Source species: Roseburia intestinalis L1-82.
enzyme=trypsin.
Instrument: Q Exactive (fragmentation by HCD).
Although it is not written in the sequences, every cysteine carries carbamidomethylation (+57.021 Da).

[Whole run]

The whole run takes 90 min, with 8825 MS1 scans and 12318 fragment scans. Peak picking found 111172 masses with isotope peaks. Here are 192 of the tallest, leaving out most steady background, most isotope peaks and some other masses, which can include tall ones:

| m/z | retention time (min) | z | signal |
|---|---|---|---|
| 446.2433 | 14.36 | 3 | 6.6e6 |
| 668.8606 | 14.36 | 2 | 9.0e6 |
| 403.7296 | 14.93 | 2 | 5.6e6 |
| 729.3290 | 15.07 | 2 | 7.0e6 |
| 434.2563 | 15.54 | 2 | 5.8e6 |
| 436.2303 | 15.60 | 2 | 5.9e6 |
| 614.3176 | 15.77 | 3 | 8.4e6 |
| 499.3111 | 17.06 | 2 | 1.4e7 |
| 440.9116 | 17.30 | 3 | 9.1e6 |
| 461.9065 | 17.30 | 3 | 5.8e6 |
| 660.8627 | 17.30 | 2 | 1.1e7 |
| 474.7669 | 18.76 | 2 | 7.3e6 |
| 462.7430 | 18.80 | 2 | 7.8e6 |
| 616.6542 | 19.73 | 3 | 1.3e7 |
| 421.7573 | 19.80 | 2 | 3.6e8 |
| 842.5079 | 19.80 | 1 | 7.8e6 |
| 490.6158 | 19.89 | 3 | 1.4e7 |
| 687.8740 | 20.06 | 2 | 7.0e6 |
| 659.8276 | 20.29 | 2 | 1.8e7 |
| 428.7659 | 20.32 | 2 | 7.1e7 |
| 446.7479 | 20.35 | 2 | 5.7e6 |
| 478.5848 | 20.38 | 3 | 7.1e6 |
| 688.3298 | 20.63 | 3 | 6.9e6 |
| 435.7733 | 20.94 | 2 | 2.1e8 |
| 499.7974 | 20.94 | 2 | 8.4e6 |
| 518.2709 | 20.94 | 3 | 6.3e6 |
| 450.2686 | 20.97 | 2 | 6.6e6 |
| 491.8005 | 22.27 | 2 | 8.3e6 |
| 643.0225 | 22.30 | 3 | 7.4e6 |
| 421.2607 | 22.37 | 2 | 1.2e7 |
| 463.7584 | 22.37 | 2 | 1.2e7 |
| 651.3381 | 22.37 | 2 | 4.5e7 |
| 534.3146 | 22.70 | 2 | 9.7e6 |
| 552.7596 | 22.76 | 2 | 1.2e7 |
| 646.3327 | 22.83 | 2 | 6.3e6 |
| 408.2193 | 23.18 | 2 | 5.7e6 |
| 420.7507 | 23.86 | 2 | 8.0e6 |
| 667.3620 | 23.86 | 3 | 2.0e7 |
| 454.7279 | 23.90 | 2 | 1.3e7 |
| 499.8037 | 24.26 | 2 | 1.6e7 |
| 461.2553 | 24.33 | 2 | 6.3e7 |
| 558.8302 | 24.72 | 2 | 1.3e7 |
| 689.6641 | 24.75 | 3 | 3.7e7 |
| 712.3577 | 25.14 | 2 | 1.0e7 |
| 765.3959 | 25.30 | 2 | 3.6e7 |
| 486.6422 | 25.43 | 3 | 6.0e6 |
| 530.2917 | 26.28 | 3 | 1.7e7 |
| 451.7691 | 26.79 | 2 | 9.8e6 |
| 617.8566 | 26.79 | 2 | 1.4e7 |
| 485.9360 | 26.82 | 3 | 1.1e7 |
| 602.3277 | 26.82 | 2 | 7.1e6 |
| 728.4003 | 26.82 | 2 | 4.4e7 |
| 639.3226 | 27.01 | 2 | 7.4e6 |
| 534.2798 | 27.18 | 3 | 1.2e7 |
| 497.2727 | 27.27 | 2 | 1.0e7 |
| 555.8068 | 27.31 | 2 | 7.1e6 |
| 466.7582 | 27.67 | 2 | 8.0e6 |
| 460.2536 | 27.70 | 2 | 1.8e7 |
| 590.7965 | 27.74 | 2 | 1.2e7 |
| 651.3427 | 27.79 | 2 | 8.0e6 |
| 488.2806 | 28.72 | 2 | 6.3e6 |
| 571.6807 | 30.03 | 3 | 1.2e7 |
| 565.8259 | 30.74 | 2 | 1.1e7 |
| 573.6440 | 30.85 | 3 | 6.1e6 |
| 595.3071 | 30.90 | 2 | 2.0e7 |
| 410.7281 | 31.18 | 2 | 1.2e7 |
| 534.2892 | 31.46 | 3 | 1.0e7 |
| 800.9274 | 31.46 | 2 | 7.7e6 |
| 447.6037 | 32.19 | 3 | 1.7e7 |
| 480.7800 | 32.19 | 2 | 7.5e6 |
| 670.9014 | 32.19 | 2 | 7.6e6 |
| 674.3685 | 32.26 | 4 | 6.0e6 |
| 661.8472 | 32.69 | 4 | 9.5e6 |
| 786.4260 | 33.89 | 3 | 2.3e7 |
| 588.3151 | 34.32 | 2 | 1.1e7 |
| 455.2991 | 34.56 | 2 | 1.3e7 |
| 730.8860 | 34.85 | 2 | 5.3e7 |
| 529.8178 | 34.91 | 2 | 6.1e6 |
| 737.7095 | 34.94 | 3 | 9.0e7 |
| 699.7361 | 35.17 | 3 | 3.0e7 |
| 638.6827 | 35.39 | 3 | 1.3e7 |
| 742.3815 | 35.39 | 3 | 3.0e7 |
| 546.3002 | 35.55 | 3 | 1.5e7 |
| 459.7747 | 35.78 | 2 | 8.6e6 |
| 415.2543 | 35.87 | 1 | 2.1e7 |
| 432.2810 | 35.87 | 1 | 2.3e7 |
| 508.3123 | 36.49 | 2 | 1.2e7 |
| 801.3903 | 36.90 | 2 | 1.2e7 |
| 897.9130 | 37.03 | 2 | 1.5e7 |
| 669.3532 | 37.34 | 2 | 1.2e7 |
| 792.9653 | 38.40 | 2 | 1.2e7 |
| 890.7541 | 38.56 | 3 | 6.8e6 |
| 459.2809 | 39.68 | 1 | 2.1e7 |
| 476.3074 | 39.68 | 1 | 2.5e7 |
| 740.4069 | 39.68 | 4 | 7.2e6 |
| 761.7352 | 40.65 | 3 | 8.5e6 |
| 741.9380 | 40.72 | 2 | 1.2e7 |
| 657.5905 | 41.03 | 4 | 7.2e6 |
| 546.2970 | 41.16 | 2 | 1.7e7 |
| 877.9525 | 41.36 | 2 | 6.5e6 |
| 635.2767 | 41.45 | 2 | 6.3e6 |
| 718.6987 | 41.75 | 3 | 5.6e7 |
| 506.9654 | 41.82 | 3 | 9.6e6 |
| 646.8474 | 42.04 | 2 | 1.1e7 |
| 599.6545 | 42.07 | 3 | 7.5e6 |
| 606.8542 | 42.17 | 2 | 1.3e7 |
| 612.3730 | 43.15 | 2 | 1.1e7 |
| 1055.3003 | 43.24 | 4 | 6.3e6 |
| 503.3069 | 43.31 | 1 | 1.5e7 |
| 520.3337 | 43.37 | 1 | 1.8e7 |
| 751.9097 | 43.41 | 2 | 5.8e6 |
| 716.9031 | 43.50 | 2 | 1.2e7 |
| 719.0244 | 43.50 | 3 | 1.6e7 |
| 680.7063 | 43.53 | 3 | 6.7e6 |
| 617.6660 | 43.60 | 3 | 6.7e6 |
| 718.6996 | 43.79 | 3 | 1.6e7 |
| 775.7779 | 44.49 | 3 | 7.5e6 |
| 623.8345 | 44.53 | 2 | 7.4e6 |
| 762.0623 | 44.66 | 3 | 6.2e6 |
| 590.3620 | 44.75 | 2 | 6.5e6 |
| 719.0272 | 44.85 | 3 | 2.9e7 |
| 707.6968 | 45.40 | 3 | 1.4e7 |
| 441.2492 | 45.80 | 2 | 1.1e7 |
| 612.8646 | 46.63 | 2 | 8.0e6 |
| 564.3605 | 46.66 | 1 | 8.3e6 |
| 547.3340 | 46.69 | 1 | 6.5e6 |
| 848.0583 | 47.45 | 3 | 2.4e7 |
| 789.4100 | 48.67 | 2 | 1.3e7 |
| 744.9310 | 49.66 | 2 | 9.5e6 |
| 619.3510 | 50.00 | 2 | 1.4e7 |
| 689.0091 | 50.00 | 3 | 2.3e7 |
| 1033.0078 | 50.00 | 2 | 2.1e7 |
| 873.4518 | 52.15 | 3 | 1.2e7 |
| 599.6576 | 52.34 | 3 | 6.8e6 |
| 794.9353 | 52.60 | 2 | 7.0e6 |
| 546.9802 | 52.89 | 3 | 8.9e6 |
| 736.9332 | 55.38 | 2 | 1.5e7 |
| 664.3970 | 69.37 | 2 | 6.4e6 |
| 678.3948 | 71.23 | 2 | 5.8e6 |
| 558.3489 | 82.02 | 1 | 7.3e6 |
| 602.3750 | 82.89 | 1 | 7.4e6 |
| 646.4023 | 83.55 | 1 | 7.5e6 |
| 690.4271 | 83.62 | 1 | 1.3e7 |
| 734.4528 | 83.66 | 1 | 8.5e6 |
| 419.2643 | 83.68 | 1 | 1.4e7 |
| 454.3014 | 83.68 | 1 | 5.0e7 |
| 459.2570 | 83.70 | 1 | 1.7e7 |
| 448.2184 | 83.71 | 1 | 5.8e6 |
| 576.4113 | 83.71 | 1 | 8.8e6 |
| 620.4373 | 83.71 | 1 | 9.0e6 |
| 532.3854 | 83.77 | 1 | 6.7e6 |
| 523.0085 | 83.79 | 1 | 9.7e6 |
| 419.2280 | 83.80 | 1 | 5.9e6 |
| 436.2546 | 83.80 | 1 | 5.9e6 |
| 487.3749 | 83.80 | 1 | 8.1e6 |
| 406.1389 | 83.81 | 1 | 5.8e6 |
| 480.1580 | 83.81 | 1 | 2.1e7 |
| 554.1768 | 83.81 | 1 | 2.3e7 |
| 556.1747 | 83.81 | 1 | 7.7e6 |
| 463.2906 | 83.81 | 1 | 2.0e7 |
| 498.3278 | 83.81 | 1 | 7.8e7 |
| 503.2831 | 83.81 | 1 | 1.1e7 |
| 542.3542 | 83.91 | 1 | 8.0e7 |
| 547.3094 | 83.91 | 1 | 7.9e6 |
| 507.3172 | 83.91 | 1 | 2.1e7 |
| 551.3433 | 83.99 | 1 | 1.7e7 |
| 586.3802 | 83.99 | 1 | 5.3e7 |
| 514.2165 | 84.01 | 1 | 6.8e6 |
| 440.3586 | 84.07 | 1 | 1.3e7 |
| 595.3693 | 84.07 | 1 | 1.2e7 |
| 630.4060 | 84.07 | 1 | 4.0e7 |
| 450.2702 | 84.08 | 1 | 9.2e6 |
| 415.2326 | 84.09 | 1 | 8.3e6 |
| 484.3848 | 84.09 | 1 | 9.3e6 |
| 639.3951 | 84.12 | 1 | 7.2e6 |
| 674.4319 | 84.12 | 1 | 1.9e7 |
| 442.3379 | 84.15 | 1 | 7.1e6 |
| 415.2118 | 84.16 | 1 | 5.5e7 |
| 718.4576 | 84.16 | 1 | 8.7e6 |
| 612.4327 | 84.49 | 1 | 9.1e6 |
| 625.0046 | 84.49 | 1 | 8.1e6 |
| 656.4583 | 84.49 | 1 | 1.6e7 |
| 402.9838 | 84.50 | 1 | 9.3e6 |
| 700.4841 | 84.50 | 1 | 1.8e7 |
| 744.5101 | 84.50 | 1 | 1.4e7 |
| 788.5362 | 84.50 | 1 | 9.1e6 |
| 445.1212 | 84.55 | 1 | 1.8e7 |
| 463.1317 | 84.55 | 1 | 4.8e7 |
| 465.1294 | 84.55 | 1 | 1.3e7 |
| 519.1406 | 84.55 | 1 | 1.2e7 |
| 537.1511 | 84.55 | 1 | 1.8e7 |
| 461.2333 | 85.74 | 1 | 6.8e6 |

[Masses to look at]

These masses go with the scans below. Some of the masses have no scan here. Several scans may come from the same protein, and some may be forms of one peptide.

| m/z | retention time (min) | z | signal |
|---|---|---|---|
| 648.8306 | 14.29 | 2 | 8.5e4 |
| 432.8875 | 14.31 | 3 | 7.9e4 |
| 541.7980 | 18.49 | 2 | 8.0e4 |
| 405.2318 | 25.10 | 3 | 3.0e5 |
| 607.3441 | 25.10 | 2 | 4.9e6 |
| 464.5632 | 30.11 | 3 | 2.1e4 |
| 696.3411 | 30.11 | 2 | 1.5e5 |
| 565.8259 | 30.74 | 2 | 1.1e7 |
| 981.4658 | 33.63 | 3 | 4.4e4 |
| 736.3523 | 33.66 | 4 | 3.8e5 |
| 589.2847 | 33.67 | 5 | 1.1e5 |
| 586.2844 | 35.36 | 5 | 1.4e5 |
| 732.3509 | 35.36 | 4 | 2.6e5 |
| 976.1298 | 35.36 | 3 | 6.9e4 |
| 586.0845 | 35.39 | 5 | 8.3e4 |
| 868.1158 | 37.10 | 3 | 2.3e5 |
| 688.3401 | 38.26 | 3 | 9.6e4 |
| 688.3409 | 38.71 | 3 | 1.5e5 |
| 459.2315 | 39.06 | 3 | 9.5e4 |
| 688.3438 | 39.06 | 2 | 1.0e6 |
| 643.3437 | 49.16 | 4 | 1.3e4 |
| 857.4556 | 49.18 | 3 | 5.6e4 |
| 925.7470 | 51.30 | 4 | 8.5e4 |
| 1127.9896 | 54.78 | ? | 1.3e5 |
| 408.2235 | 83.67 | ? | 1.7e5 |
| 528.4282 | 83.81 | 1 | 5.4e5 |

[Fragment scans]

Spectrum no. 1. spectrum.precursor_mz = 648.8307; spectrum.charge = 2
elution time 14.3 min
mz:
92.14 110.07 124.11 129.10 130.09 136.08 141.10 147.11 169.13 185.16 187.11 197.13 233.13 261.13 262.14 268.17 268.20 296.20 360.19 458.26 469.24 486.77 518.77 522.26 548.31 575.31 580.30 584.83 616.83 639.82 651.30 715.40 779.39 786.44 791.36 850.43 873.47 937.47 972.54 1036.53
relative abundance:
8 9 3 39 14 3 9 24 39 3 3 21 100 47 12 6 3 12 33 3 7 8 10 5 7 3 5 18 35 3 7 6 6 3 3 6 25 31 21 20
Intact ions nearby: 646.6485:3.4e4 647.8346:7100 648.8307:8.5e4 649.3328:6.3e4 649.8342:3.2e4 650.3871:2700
Assignment: M(+15.99)LVSAKEM(+15.99)LDK 99%
Fragment annotation:
| m/z | ion |
|---|---|
| 129.10 | y(1)-H2O |
| 130.09 | y(1)-NH3 |
| 147.11 | y(1) |
| 187.11 | int. VS |
| 197.13 | b(2)-CH4SO |
| 233.13 | a(2) |
| 261.13 | b(2) |
| 262.14 | y(2) |
| 296.20 | b(3)-CH4SO |
| 360.19 | b(3) |
| 458.26 | y(4)-CH4SO |
| 469.24 | y(8)²⁺ |
| 486.77 | y(9)-CH4SO²⁺ |
| 518.77 | y(9)²⁺ |
| 522.26 | y(4) |
| 575.31 | y(10)²⁺ |
| 616.83 | parent-CH4SO²⁺ |
| 639.82 | parent-H2O²⁺ |
| 651.30 | y(5) |
| 715.40 | y(6)-CH4SO |
| 779.39 | y(6) |
| 786.44 | y(7)-CH4SO |
| 850.43 | y(7) |
| 873.47 | y(8)-CH4SO |
| 937.47 | y(8) |
| 972.54 | y(9)-CH4SO |
| 1036.53 | y(9) |

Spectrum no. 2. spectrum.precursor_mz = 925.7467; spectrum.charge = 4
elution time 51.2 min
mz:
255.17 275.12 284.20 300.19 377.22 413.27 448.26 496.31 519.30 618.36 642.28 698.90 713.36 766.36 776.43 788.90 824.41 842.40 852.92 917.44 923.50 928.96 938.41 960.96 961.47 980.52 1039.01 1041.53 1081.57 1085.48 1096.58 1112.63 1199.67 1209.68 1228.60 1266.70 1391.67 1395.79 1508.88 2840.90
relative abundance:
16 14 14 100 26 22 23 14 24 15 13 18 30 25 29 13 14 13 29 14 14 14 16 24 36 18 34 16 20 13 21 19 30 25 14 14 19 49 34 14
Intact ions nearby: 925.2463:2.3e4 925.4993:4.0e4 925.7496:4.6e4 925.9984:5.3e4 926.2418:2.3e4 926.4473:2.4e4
Assignment: SVLLTAEELRSPVILGVSEGAGKYM(+15.99)TGFGTVAAMVK with an M+2 precursor 99%
Fragment annotation:
| m/z | ion |
|---|---|
| 284.20 | int. ILG |
| 300.19 | b(3) |
| 377.22 | y(3) |
| 413.27 | b(4) |
| 448.26 | y(4) |
| 496.31 | b(5)-H2O |
| 519.30 | y(5) |
| 618.36 | y(6) |
| 776.43 | y(8) |
| 788.90 | y(15)²⁺ |
| 824.41 | y(16)²⁺ |
| 852.92 | y(17)²⁺ |
| 917.44 | y(18)²⁺ |
| 923.50 | y(9) |
| 928.96 | y(19)-CH4SO²⁺ |
| 960.96 | y(19)²⁺ |
| 961.47 | y(19)²⁺ isotope |
| 980.52 | y(10) |
| 1039.01 | y(21)²⁺ |
| 1081.57 | y(11) |
| 1112.63 | b(10) |
| 1199.67 | b(11) |
| 1228.60 | y(12) |
| 1391.67 | y(13) |
| 1395.79 | b(13) |
| 1508.88 | b(14) |

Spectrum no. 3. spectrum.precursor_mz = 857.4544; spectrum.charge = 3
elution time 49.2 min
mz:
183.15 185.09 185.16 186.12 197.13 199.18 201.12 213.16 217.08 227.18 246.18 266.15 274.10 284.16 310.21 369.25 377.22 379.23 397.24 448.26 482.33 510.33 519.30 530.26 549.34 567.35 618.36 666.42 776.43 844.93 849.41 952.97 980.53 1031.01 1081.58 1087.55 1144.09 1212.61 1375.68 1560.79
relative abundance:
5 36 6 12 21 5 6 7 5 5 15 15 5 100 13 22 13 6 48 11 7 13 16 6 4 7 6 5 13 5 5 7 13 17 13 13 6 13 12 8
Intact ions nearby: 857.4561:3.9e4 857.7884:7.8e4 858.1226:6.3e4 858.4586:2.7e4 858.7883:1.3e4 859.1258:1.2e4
Assignment: SPVILGVSEGAGKYMTGFGTVAAMVK 99%
Fragment annotation:
| m/z | ion |
|---|---|
| 185.09 | b(2) |
| 185.16 | int. VI-CO |
| 186.12 | int. GK |
| 197.13 | int. PV |
| 199.18 | int. IL-CO |
| 201.12 | int. TV |
| 213.16 | int. VI |
| 217.08 | int. SE |
| 227.18 | int. IL |
| 246.18 | y(2) |
| 266.15 | b(3)-H2O |
| 274.10 | int. SEG |
| 284.16 | b(3) |
| 310.21 | int. PVI |
| 369.25 | a(4) |
| 377.22 | y(3) |
| 379.23 | b(4)-H2O |
| 397.24 | b(4) |
| 448.26 | y(4) |
| 482.33 | a(5) |
| 510.33 | b(5) |
| 519.30 | y(5) |
| 549.34 | b(6)-H2O |
| 567.35 | b(6) |
| 618.36 | y(6) |
| 666.42 | b(7) |
| 776.43 | y(8) |
| 844.93 | y(17)²⁺ |
| 952.97 | y(19)²⁺ |
| 980.53 | y(10) |
| 1031.01 | y(21)²⁺ |
| 1081.58 | y(11) |
| 1087.55 | y(22)²⁺ |
| 1144.09 | y(23)²⁺ |
| 1212.61 | y(12) |
| 1375.68 | y(13) |
| 1560.79 | y(15) |

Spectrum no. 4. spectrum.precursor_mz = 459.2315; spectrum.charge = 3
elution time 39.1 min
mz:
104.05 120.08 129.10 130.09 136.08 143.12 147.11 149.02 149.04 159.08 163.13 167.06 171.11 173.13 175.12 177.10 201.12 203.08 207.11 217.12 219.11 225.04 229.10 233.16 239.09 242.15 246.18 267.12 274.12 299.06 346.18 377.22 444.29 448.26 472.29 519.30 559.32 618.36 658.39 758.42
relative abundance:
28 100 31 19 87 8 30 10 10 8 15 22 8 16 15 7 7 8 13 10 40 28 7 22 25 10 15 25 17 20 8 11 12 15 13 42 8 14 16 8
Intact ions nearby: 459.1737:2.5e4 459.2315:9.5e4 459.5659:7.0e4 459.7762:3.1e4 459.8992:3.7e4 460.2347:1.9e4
Compared with scan 3, this peptide measures about 1194.67 Da lighter. Shared peaks include that scan's y(2), y(3), y(4), y(5) and y(6).
Assignment: YMTGFGTVAAMVK 99%
Fragment annotation:
| m/z | ion |
|---|---|
| 104.05 | M immonium |
| 120.08 | F immonium |
| 129.10 | y(1)-H2O |
| 130.09 | y(1)-NH3 |
| 136.08 | Y immonium |
| 143.12 | int. VA-CO |
| 147.11 | y(1) |
| 159.08 | int. TG |
| 171.11 | int. VA |
| 173.13 | int. TV-CO |
| 201.12 | int. TV |
| 203.08 | int. AM |
| 242.15 | int. VAA |
| 246.18 | y(2) |
| 267.12 | a(2) |
| 274.12 | int. AAM |
| 377.22 | y(3) |
| 448.26 | y(4) |
| 519.30 | y(5) |
| 618.36 | y(6) |
| 758.42 | y(8)-H2O |

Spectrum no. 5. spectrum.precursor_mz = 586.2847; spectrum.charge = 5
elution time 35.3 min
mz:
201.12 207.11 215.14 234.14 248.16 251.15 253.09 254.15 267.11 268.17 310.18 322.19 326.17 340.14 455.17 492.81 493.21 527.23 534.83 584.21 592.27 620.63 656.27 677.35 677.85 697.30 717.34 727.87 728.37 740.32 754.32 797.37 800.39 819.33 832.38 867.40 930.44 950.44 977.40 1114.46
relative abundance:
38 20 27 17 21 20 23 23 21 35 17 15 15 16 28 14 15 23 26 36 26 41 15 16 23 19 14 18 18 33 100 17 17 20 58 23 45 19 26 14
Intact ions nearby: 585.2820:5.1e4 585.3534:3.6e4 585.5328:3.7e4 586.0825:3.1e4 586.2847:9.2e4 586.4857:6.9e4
Assignment: AMHDELGITVPVALHLDHGTYEGCYK with an M+1 precursor 99%
Fragment annotation:
| m/z | ion |
|---|---|
| 201.12 | int. TV |
| 215.14 | int. IT |
| 251.15 | int. LH |
| 253.09 | int. HD |
| 268.17 | int. PVA |
| 310.18 | y(2) |
| 322.19 | int. ALH |
| 340.14 | b(3) |
| 455.17 | b(4) |
| 527.23 | y(4) |
| 584.21 | b(5) |
| 620.63 | y(16)³⁺ |
| 656.27 | y(5) |
| 697.30 | b(6) |
| 740.32 | y(12)²⁺ |
| 754.32 | b(7) |
| 819.33 | y(6) |
| 832.38 | y(14)²⁺ |
| 867.40 | b(8) |
| 930.44 | y(16)²⁺ |
| 950.44 | b(9)-H2O |
| 977.40 | y(8) |
| 1114.46 | y(9) |

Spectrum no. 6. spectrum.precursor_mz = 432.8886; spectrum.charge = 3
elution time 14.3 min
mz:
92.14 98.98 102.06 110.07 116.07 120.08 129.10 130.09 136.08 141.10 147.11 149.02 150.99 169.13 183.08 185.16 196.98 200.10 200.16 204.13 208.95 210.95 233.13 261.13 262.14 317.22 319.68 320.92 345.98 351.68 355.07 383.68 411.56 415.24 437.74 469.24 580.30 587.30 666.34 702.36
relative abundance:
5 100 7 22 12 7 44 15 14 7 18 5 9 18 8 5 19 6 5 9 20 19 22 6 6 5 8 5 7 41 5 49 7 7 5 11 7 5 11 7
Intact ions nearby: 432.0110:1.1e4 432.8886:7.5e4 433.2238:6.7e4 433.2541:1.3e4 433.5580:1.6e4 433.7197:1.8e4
The same neutral mass as scan 1, in a different charge state and at about the same time. Recurring here: that scan's b(2), y(1), y(2) and y(8)²⁺.
Assignment: M(+15.99)LVSAKEM(+15.99)LDK 90%
Fragment annotation:
| m/z | ion |
|---|---|
| 102.06 | E immonium |
| 129.10 | y(1)-H2O |
| 130.09 | y(1)-NH3 |
| 147.11 | y(1) |
| 233.13 | a(2) |
| 261.13 | b(2) |
| 262.14 | y(2) |
| 411.56 | parent-CH4SO³⁺ |
| 469.24 | y(8)²⁺ |
| 587.30 | y(5)-CH4SO |

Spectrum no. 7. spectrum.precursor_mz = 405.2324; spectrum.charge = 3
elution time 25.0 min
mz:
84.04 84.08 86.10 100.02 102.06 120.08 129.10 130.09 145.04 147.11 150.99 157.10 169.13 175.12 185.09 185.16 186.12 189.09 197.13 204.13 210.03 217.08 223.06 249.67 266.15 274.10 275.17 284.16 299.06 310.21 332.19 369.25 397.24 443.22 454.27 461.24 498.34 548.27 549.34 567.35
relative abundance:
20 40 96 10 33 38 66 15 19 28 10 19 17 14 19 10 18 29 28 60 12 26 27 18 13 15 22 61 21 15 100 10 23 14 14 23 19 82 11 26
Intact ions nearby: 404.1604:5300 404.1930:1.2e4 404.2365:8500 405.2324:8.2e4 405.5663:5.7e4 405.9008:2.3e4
Against scan 3, the neutral mass is about 1356.67 Da lighter. Shared peaks include that scan's b(2), b(3), b(4) and b(6). Shifted by that mass: scan 3's y(15) to 204.13 (y(2) here).
Assignment: SPVILGVSEGAGK 99%
Fragment annotation:
| m/z | ion |
|---|---|
| 84.04 | E-H2O immonium |
| 84.08 | K-NH3 immonium |
| 86.10 | L/I immonium |
| 102.06 | E immonium |
| 129.10 | y(1)-H2O |
| 130.09 | y(1)-NH3 |
| 147.11 | y(1) |
| 157.10 | a(2) |
| 169.13 | int. PV-CO |
| 185.09 | b(2) |
| 186.12 | y(2)-H2O |
| 189.09 | int. SE-CO |
| 197.13 | int. PV |
| 204.13 | y(2) |
| 217.08 | int. SE |
| 266.15 | b(3)-H2O |
| 274.10 | int. SEG |
| 275.17 | y(3) |
| 284.16 | b(3) |
| 310.21 | int. PVI |
| 332.19 | y(4) |
| 369.25 | a(4) |
| 397.24 | b(4) |
| 443.22 | y(5)-H2O |
| 461.24 | y(5) |
| 548.27 | y(6) |
| 549.34 | b(6)-H2O |
| 567.35 | b(6) |

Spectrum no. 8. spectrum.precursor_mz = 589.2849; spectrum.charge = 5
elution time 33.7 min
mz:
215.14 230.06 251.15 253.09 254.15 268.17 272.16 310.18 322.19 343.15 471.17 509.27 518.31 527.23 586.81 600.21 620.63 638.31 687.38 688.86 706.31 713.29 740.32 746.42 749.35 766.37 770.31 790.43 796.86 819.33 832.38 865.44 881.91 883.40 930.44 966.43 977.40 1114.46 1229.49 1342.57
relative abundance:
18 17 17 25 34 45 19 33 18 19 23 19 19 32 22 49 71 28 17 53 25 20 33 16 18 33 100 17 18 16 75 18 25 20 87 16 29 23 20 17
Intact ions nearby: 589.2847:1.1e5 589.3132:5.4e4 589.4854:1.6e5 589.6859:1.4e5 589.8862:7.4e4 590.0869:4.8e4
Assignment: AM(+15.99)HDELGITVPVALHLDHGTYEGCYK 99%
Fragment annotation:
| m/z | ion |
|---|---|
| 215.14 | int. IT |
| 251.15 | int. LH |
| 253.09 | int. HD |
| 254.15 | int. GIT-H2O |
| 268.17 | int. PVA |
| 272.16 | int. GIT |
| 310.18 | y(2) |
| 322.19 | int. ALH |
| 471.17 | b(4) |
| 518.31 | int. PVALH |
| 527.23 | y(4) |
| 600.21 | b(5) |
| 620.63 | y(16)³⁺ |
| 706.31 | b(7)-CH4SO |
| 713.29 | b(6) |
| 740.32 | y(12)²⁺ |
| 770.31 | b(7) |
| 796.86 | y(13)²⁺ |
| 819.33 | y(6) |
| 832.38 | y(14)²⁺ |
| 881.91 | y(15)²⁺ |
| 883.40 | b(8) |
| 930.44 | y(16)²⁺ |
| 966.43 | b(9)-H2O |
| 977.40 | y(8) |
| 1114.46 | y(9) |
| 1229.49 | y(10) |
| 1342.57 | y(11) |

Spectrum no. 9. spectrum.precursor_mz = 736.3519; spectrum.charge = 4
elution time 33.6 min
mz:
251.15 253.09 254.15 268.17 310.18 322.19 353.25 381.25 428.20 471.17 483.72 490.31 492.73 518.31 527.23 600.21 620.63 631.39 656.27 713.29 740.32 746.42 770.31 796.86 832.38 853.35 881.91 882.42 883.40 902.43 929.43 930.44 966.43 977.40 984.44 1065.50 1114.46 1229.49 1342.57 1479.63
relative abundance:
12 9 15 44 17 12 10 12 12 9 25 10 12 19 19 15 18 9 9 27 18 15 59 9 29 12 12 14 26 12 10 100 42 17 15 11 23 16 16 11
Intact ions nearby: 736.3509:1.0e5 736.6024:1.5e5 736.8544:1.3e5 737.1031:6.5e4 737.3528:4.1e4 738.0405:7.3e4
Same neutral mass as scan 8, at another charge and at about the same time. Shared peaks include scan 8's y(10), y(11), y(12)²⁺, y(13)²⁺, y(14)²⁺, y(15)²⁺, y(16)²⁺ and y(16)³⁺.
Assignment: AM(+15.99)HDELGITVPVALHLDHGTYEGCYK 99%
Fragment annotation:
| m/z | ion |
|---|---|
| 251.15 | int. LH |
| 253.09 | int. HD |
| 268.17 | int. PVA |
| 310.18 | y(2) |
| 322.19 | int. ALH |
| 381.25 | int. PVAL |
| 471.17 | b(4) |
| 483.72 | b(9)-H2O²⁺ |
| 492.73 | b(9)²⁺ |
| 518.31 | int. PVALH |
| 527.23 | y(4) |
| 600.21 | b(5) |
| 620.63 | y(16)³⁺ |
| 631.39 | int. PVALHL |
| 656.27 | y(5) |
| 713.29 | b(6) |
| 740.32 | y(12)²⁺ |
| 770.31 | b(7) |
| 796.86 | y(13)²⁺ |
| 832.38 | y(14)²⁺ |
| 881.91 | y(15)²⁺ |
| 882.42 | y(15)²⁺ isotope |
| 883.40 | b(8) |
| 930.44 | y(16)²⁺ |
| 966.43 | b(9)-H2O |
| 977.40 | y(8) |
| 984.44 | b(9) |
| 1065.50 | b(10)-H2O |
| 1114.46 | y(9) |
| 1229.49 | y(10) |
| 1342.57 | y(11) |
| 1479.63 | y(12) |

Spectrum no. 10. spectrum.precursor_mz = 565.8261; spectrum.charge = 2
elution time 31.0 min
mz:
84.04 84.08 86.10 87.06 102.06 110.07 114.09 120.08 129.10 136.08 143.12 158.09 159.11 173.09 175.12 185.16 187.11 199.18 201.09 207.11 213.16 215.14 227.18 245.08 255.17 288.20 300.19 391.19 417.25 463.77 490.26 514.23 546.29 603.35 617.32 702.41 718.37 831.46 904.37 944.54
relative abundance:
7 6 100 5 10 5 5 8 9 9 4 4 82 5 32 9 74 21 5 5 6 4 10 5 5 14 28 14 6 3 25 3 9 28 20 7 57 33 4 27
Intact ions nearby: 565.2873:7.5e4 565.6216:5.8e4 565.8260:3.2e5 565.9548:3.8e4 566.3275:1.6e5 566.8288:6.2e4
Assignment: SVLLTAEELR 99%
Fragment annotation:
| m/z | ion |
|---|---|
| 84.04 | E-H2O immonium |
| 86.10 | L/I immonium |
| 102.06 | E immonium |
| 158.09 | y(1)-NH3 |
| 159.11 | a(2) |
| 173.09 | int. TA |
| 175.12 | y(1) |
| 185.16 | int. VL-CO |
| 187.11 | b(2) |
| 199.18 | int. LL-CO |
| 201.09 | int. AE |
| 213.16 | int. VL |
| 215.14 | int. LT |
| 227.18 | int. LL |
| 288.20 | y(2) |
| 300.19 | b(3) |
| 417.25 | y(3) |
| 463.77 | y(8)-H2O²⁺ |
| 546.29 | y(4) |
| 617.32 | y(5) |
| 718.37 | y(6) |
| 831.46 | y(7) |
| 944.54 | y(8) |

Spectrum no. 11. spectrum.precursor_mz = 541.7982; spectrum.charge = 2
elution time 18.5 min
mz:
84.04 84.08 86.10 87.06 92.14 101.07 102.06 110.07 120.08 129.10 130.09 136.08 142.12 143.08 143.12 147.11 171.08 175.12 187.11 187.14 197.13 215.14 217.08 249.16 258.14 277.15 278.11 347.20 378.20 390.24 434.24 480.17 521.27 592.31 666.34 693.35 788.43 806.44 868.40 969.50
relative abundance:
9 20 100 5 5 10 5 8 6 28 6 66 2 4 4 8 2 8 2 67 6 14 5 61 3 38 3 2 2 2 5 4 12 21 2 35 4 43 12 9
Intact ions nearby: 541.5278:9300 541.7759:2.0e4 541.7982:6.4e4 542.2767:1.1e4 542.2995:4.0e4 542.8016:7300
Assignment: IYLTASSATR 99%
Fragment annotation:
| m/z | ion |
|---|---|
| 86.10 | L/I immonium |
| 136.08 | Y immonium |
| 175.12 | y(1) |
| 187.14 | int. LT-CO |
| 197.13 | int. LT-H2O |
| 215.14 | int. LT |
| 249.16 | a(2) |
| 277.15 | b(2) |
| 347.20 | y(3) |
| 378.20 | int. YLT |
| 390.24 | b(3) |
| 434.24 | y(4) |
| 521.27 | y(5) |
| 592.31 | y(6) |
| 693.35 | y(7) |
| 788.43 | y(8)-H2O |
| 806.44 | y(8) |
| 969.50 | y(9) |

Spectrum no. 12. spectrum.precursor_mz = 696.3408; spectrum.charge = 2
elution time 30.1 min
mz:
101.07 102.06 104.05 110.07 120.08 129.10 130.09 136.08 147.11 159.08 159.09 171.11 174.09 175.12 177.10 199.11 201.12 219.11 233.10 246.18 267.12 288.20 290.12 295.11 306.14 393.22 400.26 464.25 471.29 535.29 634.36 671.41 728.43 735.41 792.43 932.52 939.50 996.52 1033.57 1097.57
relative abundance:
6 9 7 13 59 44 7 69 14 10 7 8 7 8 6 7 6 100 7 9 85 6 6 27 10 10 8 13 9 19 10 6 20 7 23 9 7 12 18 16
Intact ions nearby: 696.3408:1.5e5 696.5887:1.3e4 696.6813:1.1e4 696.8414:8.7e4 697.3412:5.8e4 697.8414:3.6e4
Compared with scan 4, the neutral mass is about 15.99 Da heavier. Recurring here: scan 4's y(1) and y(2). Moved by the same mass: that scan's y(3) to 393.22, y(4) to 464.25, y(5) to 535.29, y(6) to 634.36.
Assignment: YMTGFGTVAAM(+15.99)VK 99%
Fragment annotation:
| m/z | ion |
|---|---|
| 104.05 | M immonium |
| 120.08 | F immonium |
| 129.10 | y(1)-H2O |
| 130.09 | y(1)-NH3 |
| 136.08 | Y immonium |
| 147.11 | y(1) |
| 159.08 | int. TG |
| 171.11 | int. VA |
| 201.12 | int. TV |
| 233.10 | int. MT |
| 246.18 | y(2) |
| 267.12 | a(2) |
| 290.12 | int. MTG |
| 295.11 | b(2) |
| 306.14 | int. TGF |
| 393.22 | y(3) |
| 400.26 | y(4)-CH4SO |
| 464.25 | y(4) |
| 471.29 | y(5)-CH4SO |
| 535.29 | y(5) |
| 634.36 | y(6) |
| 671.41 | y(7)-CH4SO |
| 728.43 | y(8)-CH4SO |
| 735.41 | y(7) |
| 792.43 | y(8) |
| 932.52 | y(10)-CH4SO |
| 939.50 | y(9) |
| 996.52 | y(10) |
| 1033.57 | y(11)-CH4SO |
| 1097.57 | y(11) |

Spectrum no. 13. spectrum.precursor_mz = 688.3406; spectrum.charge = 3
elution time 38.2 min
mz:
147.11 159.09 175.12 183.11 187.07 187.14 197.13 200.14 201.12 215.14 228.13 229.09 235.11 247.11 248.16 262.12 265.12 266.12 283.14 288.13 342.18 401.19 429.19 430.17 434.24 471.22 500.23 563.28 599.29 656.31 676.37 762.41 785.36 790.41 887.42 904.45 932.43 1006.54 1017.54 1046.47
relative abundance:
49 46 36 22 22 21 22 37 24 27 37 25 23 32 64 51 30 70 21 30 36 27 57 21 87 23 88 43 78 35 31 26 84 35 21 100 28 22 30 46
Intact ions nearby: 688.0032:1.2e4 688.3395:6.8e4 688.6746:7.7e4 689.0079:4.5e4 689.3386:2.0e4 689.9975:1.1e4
Assignment: AGHYAVGQ(+0.98)FNINNLEWTK 98%
Fragment annotation:
| m/z | ion |
|---|---|
| 147.11 | y(1) |
| 159.09 | W immonium |
| 187.07 | int. GQ(+0.98) |
| 200.14 | int. NI-CO |
| 228.13 | int. NI |
| 229.09 | int. NN |
| 235.11 | int. YA |
| 248.16 | y(2) |
| 262.12 | int. FN |
| 266.12 | b(3) |
| 288.13 | int. WT |
| 342.18 | int. NIN |
| 401.19 | a(4) |
| 429.19 | b(4) |
| 434.24 | y(3) |
| 471.22 | int. NNLE |
| 500.23 | b(5) |
| 563.28 | y(4) |
| 599.29 | b(6) |
| 656.31 | b(7) |
| 676.37 | y(5) |
| 785.36 | b(8) |
| 790.41 | y(6) |
| 887.42 | y(7)-NH3 |
| 904.45 | y(7) |
| 932.43 | b(9) |
| 1017.54 | y(8) |
| 1046.47 | b(10) |

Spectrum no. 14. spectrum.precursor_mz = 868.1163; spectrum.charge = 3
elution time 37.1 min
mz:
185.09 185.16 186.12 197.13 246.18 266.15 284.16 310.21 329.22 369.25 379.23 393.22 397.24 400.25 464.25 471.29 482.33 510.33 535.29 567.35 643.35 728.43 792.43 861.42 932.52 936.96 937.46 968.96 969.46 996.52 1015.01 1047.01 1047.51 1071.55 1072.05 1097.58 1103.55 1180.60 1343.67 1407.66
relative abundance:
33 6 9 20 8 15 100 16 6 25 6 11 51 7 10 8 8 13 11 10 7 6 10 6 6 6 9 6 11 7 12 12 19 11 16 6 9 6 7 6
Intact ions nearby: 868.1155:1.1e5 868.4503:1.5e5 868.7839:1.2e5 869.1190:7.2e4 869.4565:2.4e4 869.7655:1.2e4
Compared with scan 3, the neutral mass is about 31.99 Da heavier. Shared peaks include scan 3's b(2), b(3), b(4), b(5), b(6) and y(2). Shifted by that mass, divided by the ion's charge: that scan's y(13) to 1407.66, y(19)²⁺ to 968.96, y(21)²⁺ to 1047.01, y(22)²⁺ to 1103.55.
Assignment: SPVILGVSEGAGKYM(+15.99)TGFGTVAAM(+15.99)VK 99%
Fragment annotation:
| m/z | ion |
|---|---|
| 185.09 | b(2) |
| 186.12 | int. GK |
| 197.13 | int. PV |
| 246.18 | y(2) |
| 266.15 | b(3)-H2O |
| 284.16 | b(3) |
| 310.21 | int. PVI |
| 329.22 | y(3)-CH4SO |
| 369.25 | a(4) |
| 379.23 | b(4)-H2O |
| 393.22 | y(3) |
| 397.24 | b(4) |
| 400.25 | y(4)-CH4SO |
| 464.25 | y(4) |
| 471.29 | y(5)-CH4SO |
| 482.33 | a(5) |
| 510.33 | b(5) |
| 535.29 | y(5) |
| 567.35 | b(6) |
| 728.43 | y(8)-CH4SO |
| 792.43 | y(8) |
| 932.52 | y(10)-CH4SO |
| 936.96 | y(19)-CH4SO²⁺ |
| 937.46 | y(19)-CH4SO²⁺ isotope |
| 968.96 | y(19)²⁺ |
| 969.46 | y(19)²⁺ isotope |
| 996.52 | y(10) |
| 1015.01 | y(21)-CH4SO²⁺ |
| 1047.01 | y(21)²⁺ |
| 1047.51 | y(21)²⁺ isotope |
| 1071.55 | y(22)-CH4SO²⁺ |
| 1072.05 | y(22)-CH4SO²⁺ isotope |
| 1097.58 | y(11) |
| 1103.55 | y(22)²⁺ |
| 1180.60 | y(12)-CH4SO |
| 1343.67 | y(13)-CH4SO |
| 1407.66 | y(13) |

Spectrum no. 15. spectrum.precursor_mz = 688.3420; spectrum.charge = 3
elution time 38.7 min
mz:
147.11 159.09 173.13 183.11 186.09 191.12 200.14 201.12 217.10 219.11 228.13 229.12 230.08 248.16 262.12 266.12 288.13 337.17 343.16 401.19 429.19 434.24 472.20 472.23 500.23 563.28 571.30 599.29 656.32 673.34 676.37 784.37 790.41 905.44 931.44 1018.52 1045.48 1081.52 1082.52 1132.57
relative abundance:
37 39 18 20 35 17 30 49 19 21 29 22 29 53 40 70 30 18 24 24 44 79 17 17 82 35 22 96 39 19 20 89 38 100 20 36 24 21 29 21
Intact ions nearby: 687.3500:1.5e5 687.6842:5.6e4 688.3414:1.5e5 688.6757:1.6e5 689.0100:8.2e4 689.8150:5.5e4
The same precursor as scan 13 and at about the same time. A modification may sit on another residue here, which would move the fragments between the two sites. The peaks in common include scan 13's b(6), b(7), y(1), y(2), y(3), y(4), y(5) and y(6).
Assignment: AGHYAVGQFNIN(+0.98)NLEWTK 95%
Fragment annotation:
| m/z | ion |
|---|---|
| 147.11 | y(1) |
| 159.09 | W immonium |
| 186.09 | int. GQ |
| 200.14 | int. NI-CO |
| 201.12 | int. IN(+0.98)-CO |
| 228.13 | int. NI |
| 229.12 | int. IN(+0.98) |
| 230.08 | int. N(+0.98)N |
| 248.16 | y(2) |
| 262.12 | int. FN |
| 266.12 | b(3) |
| 288.13 | int. WT |
| 343.16 | int. NIN(+0.98) |
| 401.19 | a(4) |
| 429.19 | b(4) |
| 434.24 | y(3) |
| 472.20 | int. N(+0.98)NLE |
| 472.23 | a(5) |
| 500.23 | b(5) |
| 563.28 | y(4) |
| 571.30 | a(6) |
| 599.29 | b(6) |
| 656.32 | b(7) |
| 676.37 | y(5) |
| 784.37 | b(8) |
| 790.41 | y(6) |
| 905.44 | y(7) |
| 931.44 | b(9) |
| 1018.52 | y(8) |
| 1045.48 | b(10) |
| 1132.57 | y(9) |

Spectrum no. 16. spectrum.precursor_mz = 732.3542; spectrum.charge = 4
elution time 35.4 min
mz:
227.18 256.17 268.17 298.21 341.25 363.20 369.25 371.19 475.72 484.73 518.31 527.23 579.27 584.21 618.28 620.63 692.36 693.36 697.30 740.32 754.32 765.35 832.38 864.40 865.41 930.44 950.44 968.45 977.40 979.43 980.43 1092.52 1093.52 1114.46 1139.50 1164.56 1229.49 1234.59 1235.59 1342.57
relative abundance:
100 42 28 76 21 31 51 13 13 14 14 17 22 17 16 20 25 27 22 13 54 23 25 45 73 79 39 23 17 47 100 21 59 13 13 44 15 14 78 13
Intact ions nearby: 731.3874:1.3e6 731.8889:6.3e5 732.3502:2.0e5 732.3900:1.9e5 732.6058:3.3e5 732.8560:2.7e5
Compared with scan 9, this peptide measures about 15.99 Da lighter. Shared peaks include that scan's y(8), y(9), y(10), y(11), y(12)²⁺, y(14)²⁺, y(16)²⁺ and y(16)³⁺. Moved by the same mass, divided by the ion's charge: that scan's b(5) to 584.21, b(6) to 697.30, b(7) to 754.32, b(9) to 968.45, b(9)²⁺ to 484.73.
Assignment: AMHDELGITVPVALHLDHGTYEGCYK 99%
Fragment annotation:
| m/z | ion |
|---|---|
| 268.17 | int. PVA |
| 475.72 | b(9)-H2O²⁺ |
| 484.73 | b(9)²⁺ |
| 518.31 | int. PVALH |
| 527.23 | y(4) |
| 584.21 | b(5) |
| 620.63 | y(16)³⁺ |
| 697.30 | b(6) |
| 740.32 | y(12)²⁺ |
| 754.32 | b(7) |
| 832.38 | y(14)²⁺ |
| 930.44 | y(16)²⁺ |
| 950.44 | b(9)-H2O |
| 968.45 | b(9) |
| 977.40 | y(8) |
| 1114.46 | y(9) |
| 1229.49 | y(10) |
| 1342.57 | y(11) |
Probably mixed in: ILAALDGDITDSTR (2+, m/z 730.88): b(2) 227.18, b(3) 298.21, y(3) 363.20, b(4) 369.25, y(5) 579.27, y(6) 692.36, y(8) 864.40, y(9) 979.43, y(10) 1092.52, y(12) 1234.59

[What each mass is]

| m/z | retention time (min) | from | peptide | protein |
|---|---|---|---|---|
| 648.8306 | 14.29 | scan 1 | M(+15.99)LVSAKEM(+15.99)LDK | fba |
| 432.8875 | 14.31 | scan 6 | M(+15.99)LVSAKEM(+15.99)LDK | fba |
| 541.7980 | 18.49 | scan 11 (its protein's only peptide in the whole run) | IYLTASSATR | cmk (rests on one peptide) |
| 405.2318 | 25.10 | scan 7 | SPVILGVSEGAGK | fba |
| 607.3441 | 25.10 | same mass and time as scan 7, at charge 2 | SPVILGVSEGAGK | fba |
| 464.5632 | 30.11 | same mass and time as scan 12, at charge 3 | YMTGFGTVAAM(+15.99)VK | fba |
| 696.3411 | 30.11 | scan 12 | YMTGFGTVAAM(+15.99)VK | fba |
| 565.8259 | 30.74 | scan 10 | SVLLTAEELR | fba |
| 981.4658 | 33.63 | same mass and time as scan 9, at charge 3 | AM(+15.99)HDELGITVPVALHLDHGTYEGCYK | fba |
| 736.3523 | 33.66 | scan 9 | AM(+15.99)HDELGITVPVALHLDHGTYEGCYK | fba |
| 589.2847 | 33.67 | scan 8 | AM(+15.99)HDELGITVPVALHLDHGTYEGCYK | fba |
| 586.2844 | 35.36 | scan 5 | AMHDELGITVPVALHLDHGTYEGCYK with an M+1 precursor | fba |
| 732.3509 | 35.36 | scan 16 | AMHDELGITVPVALHLDHGTYEGCYK | fba |
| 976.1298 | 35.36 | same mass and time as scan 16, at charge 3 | AMHDELGITVPVALHLDHGTYEGCYK | fba |
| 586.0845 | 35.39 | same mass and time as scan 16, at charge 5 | AMHDELGITVPVALHLDHGTYEGCYK | fba |
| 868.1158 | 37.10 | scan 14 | SPVILGVSEGAGKYM(+15.99)TGFGTVAAM(+15.99)VK | fba |
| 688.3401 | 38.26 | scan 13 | AGHYAVGQ(+0.98)FNINNLEWTK | fba |
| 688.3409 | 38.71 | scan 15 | AGHYAVGQFNIN(+0.98)NLEWTK | fba |
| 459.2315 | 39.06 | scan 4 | YMTGFGTVAAMVK | fba |
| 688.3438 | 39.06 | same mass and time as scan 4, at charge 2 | YMTGFGTVAAMVK | fba |
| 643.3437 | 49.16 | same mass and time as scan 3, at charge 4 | SPVILGVSEGAGKYMTGFGTVAAMVK | fba |
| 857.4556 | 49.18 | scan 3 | SPVILGVSEGAGKYMTGFGTVAAMVK | fba |
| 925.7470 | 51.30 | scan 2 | SVLLTAEELRSPVILGVSEGAGKYM(+15.99)TGFGTVAAMVK with an M+2 precursor | fba |
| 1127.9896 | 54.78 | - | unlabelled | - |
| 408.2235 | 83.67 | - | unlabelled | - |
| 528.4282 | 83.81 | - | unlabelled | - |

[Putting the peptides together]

- Scans 1, 2, 3, 4, 5, 6, 7, 8, 9, 10, 12, 13, 14, 15 and 16: 8 peptides of Fructose-1,6-bisphosphate aldolase, class II (fba, C7G5D8). These scans cover residues 1-11 and 14-93 of its 288 residues.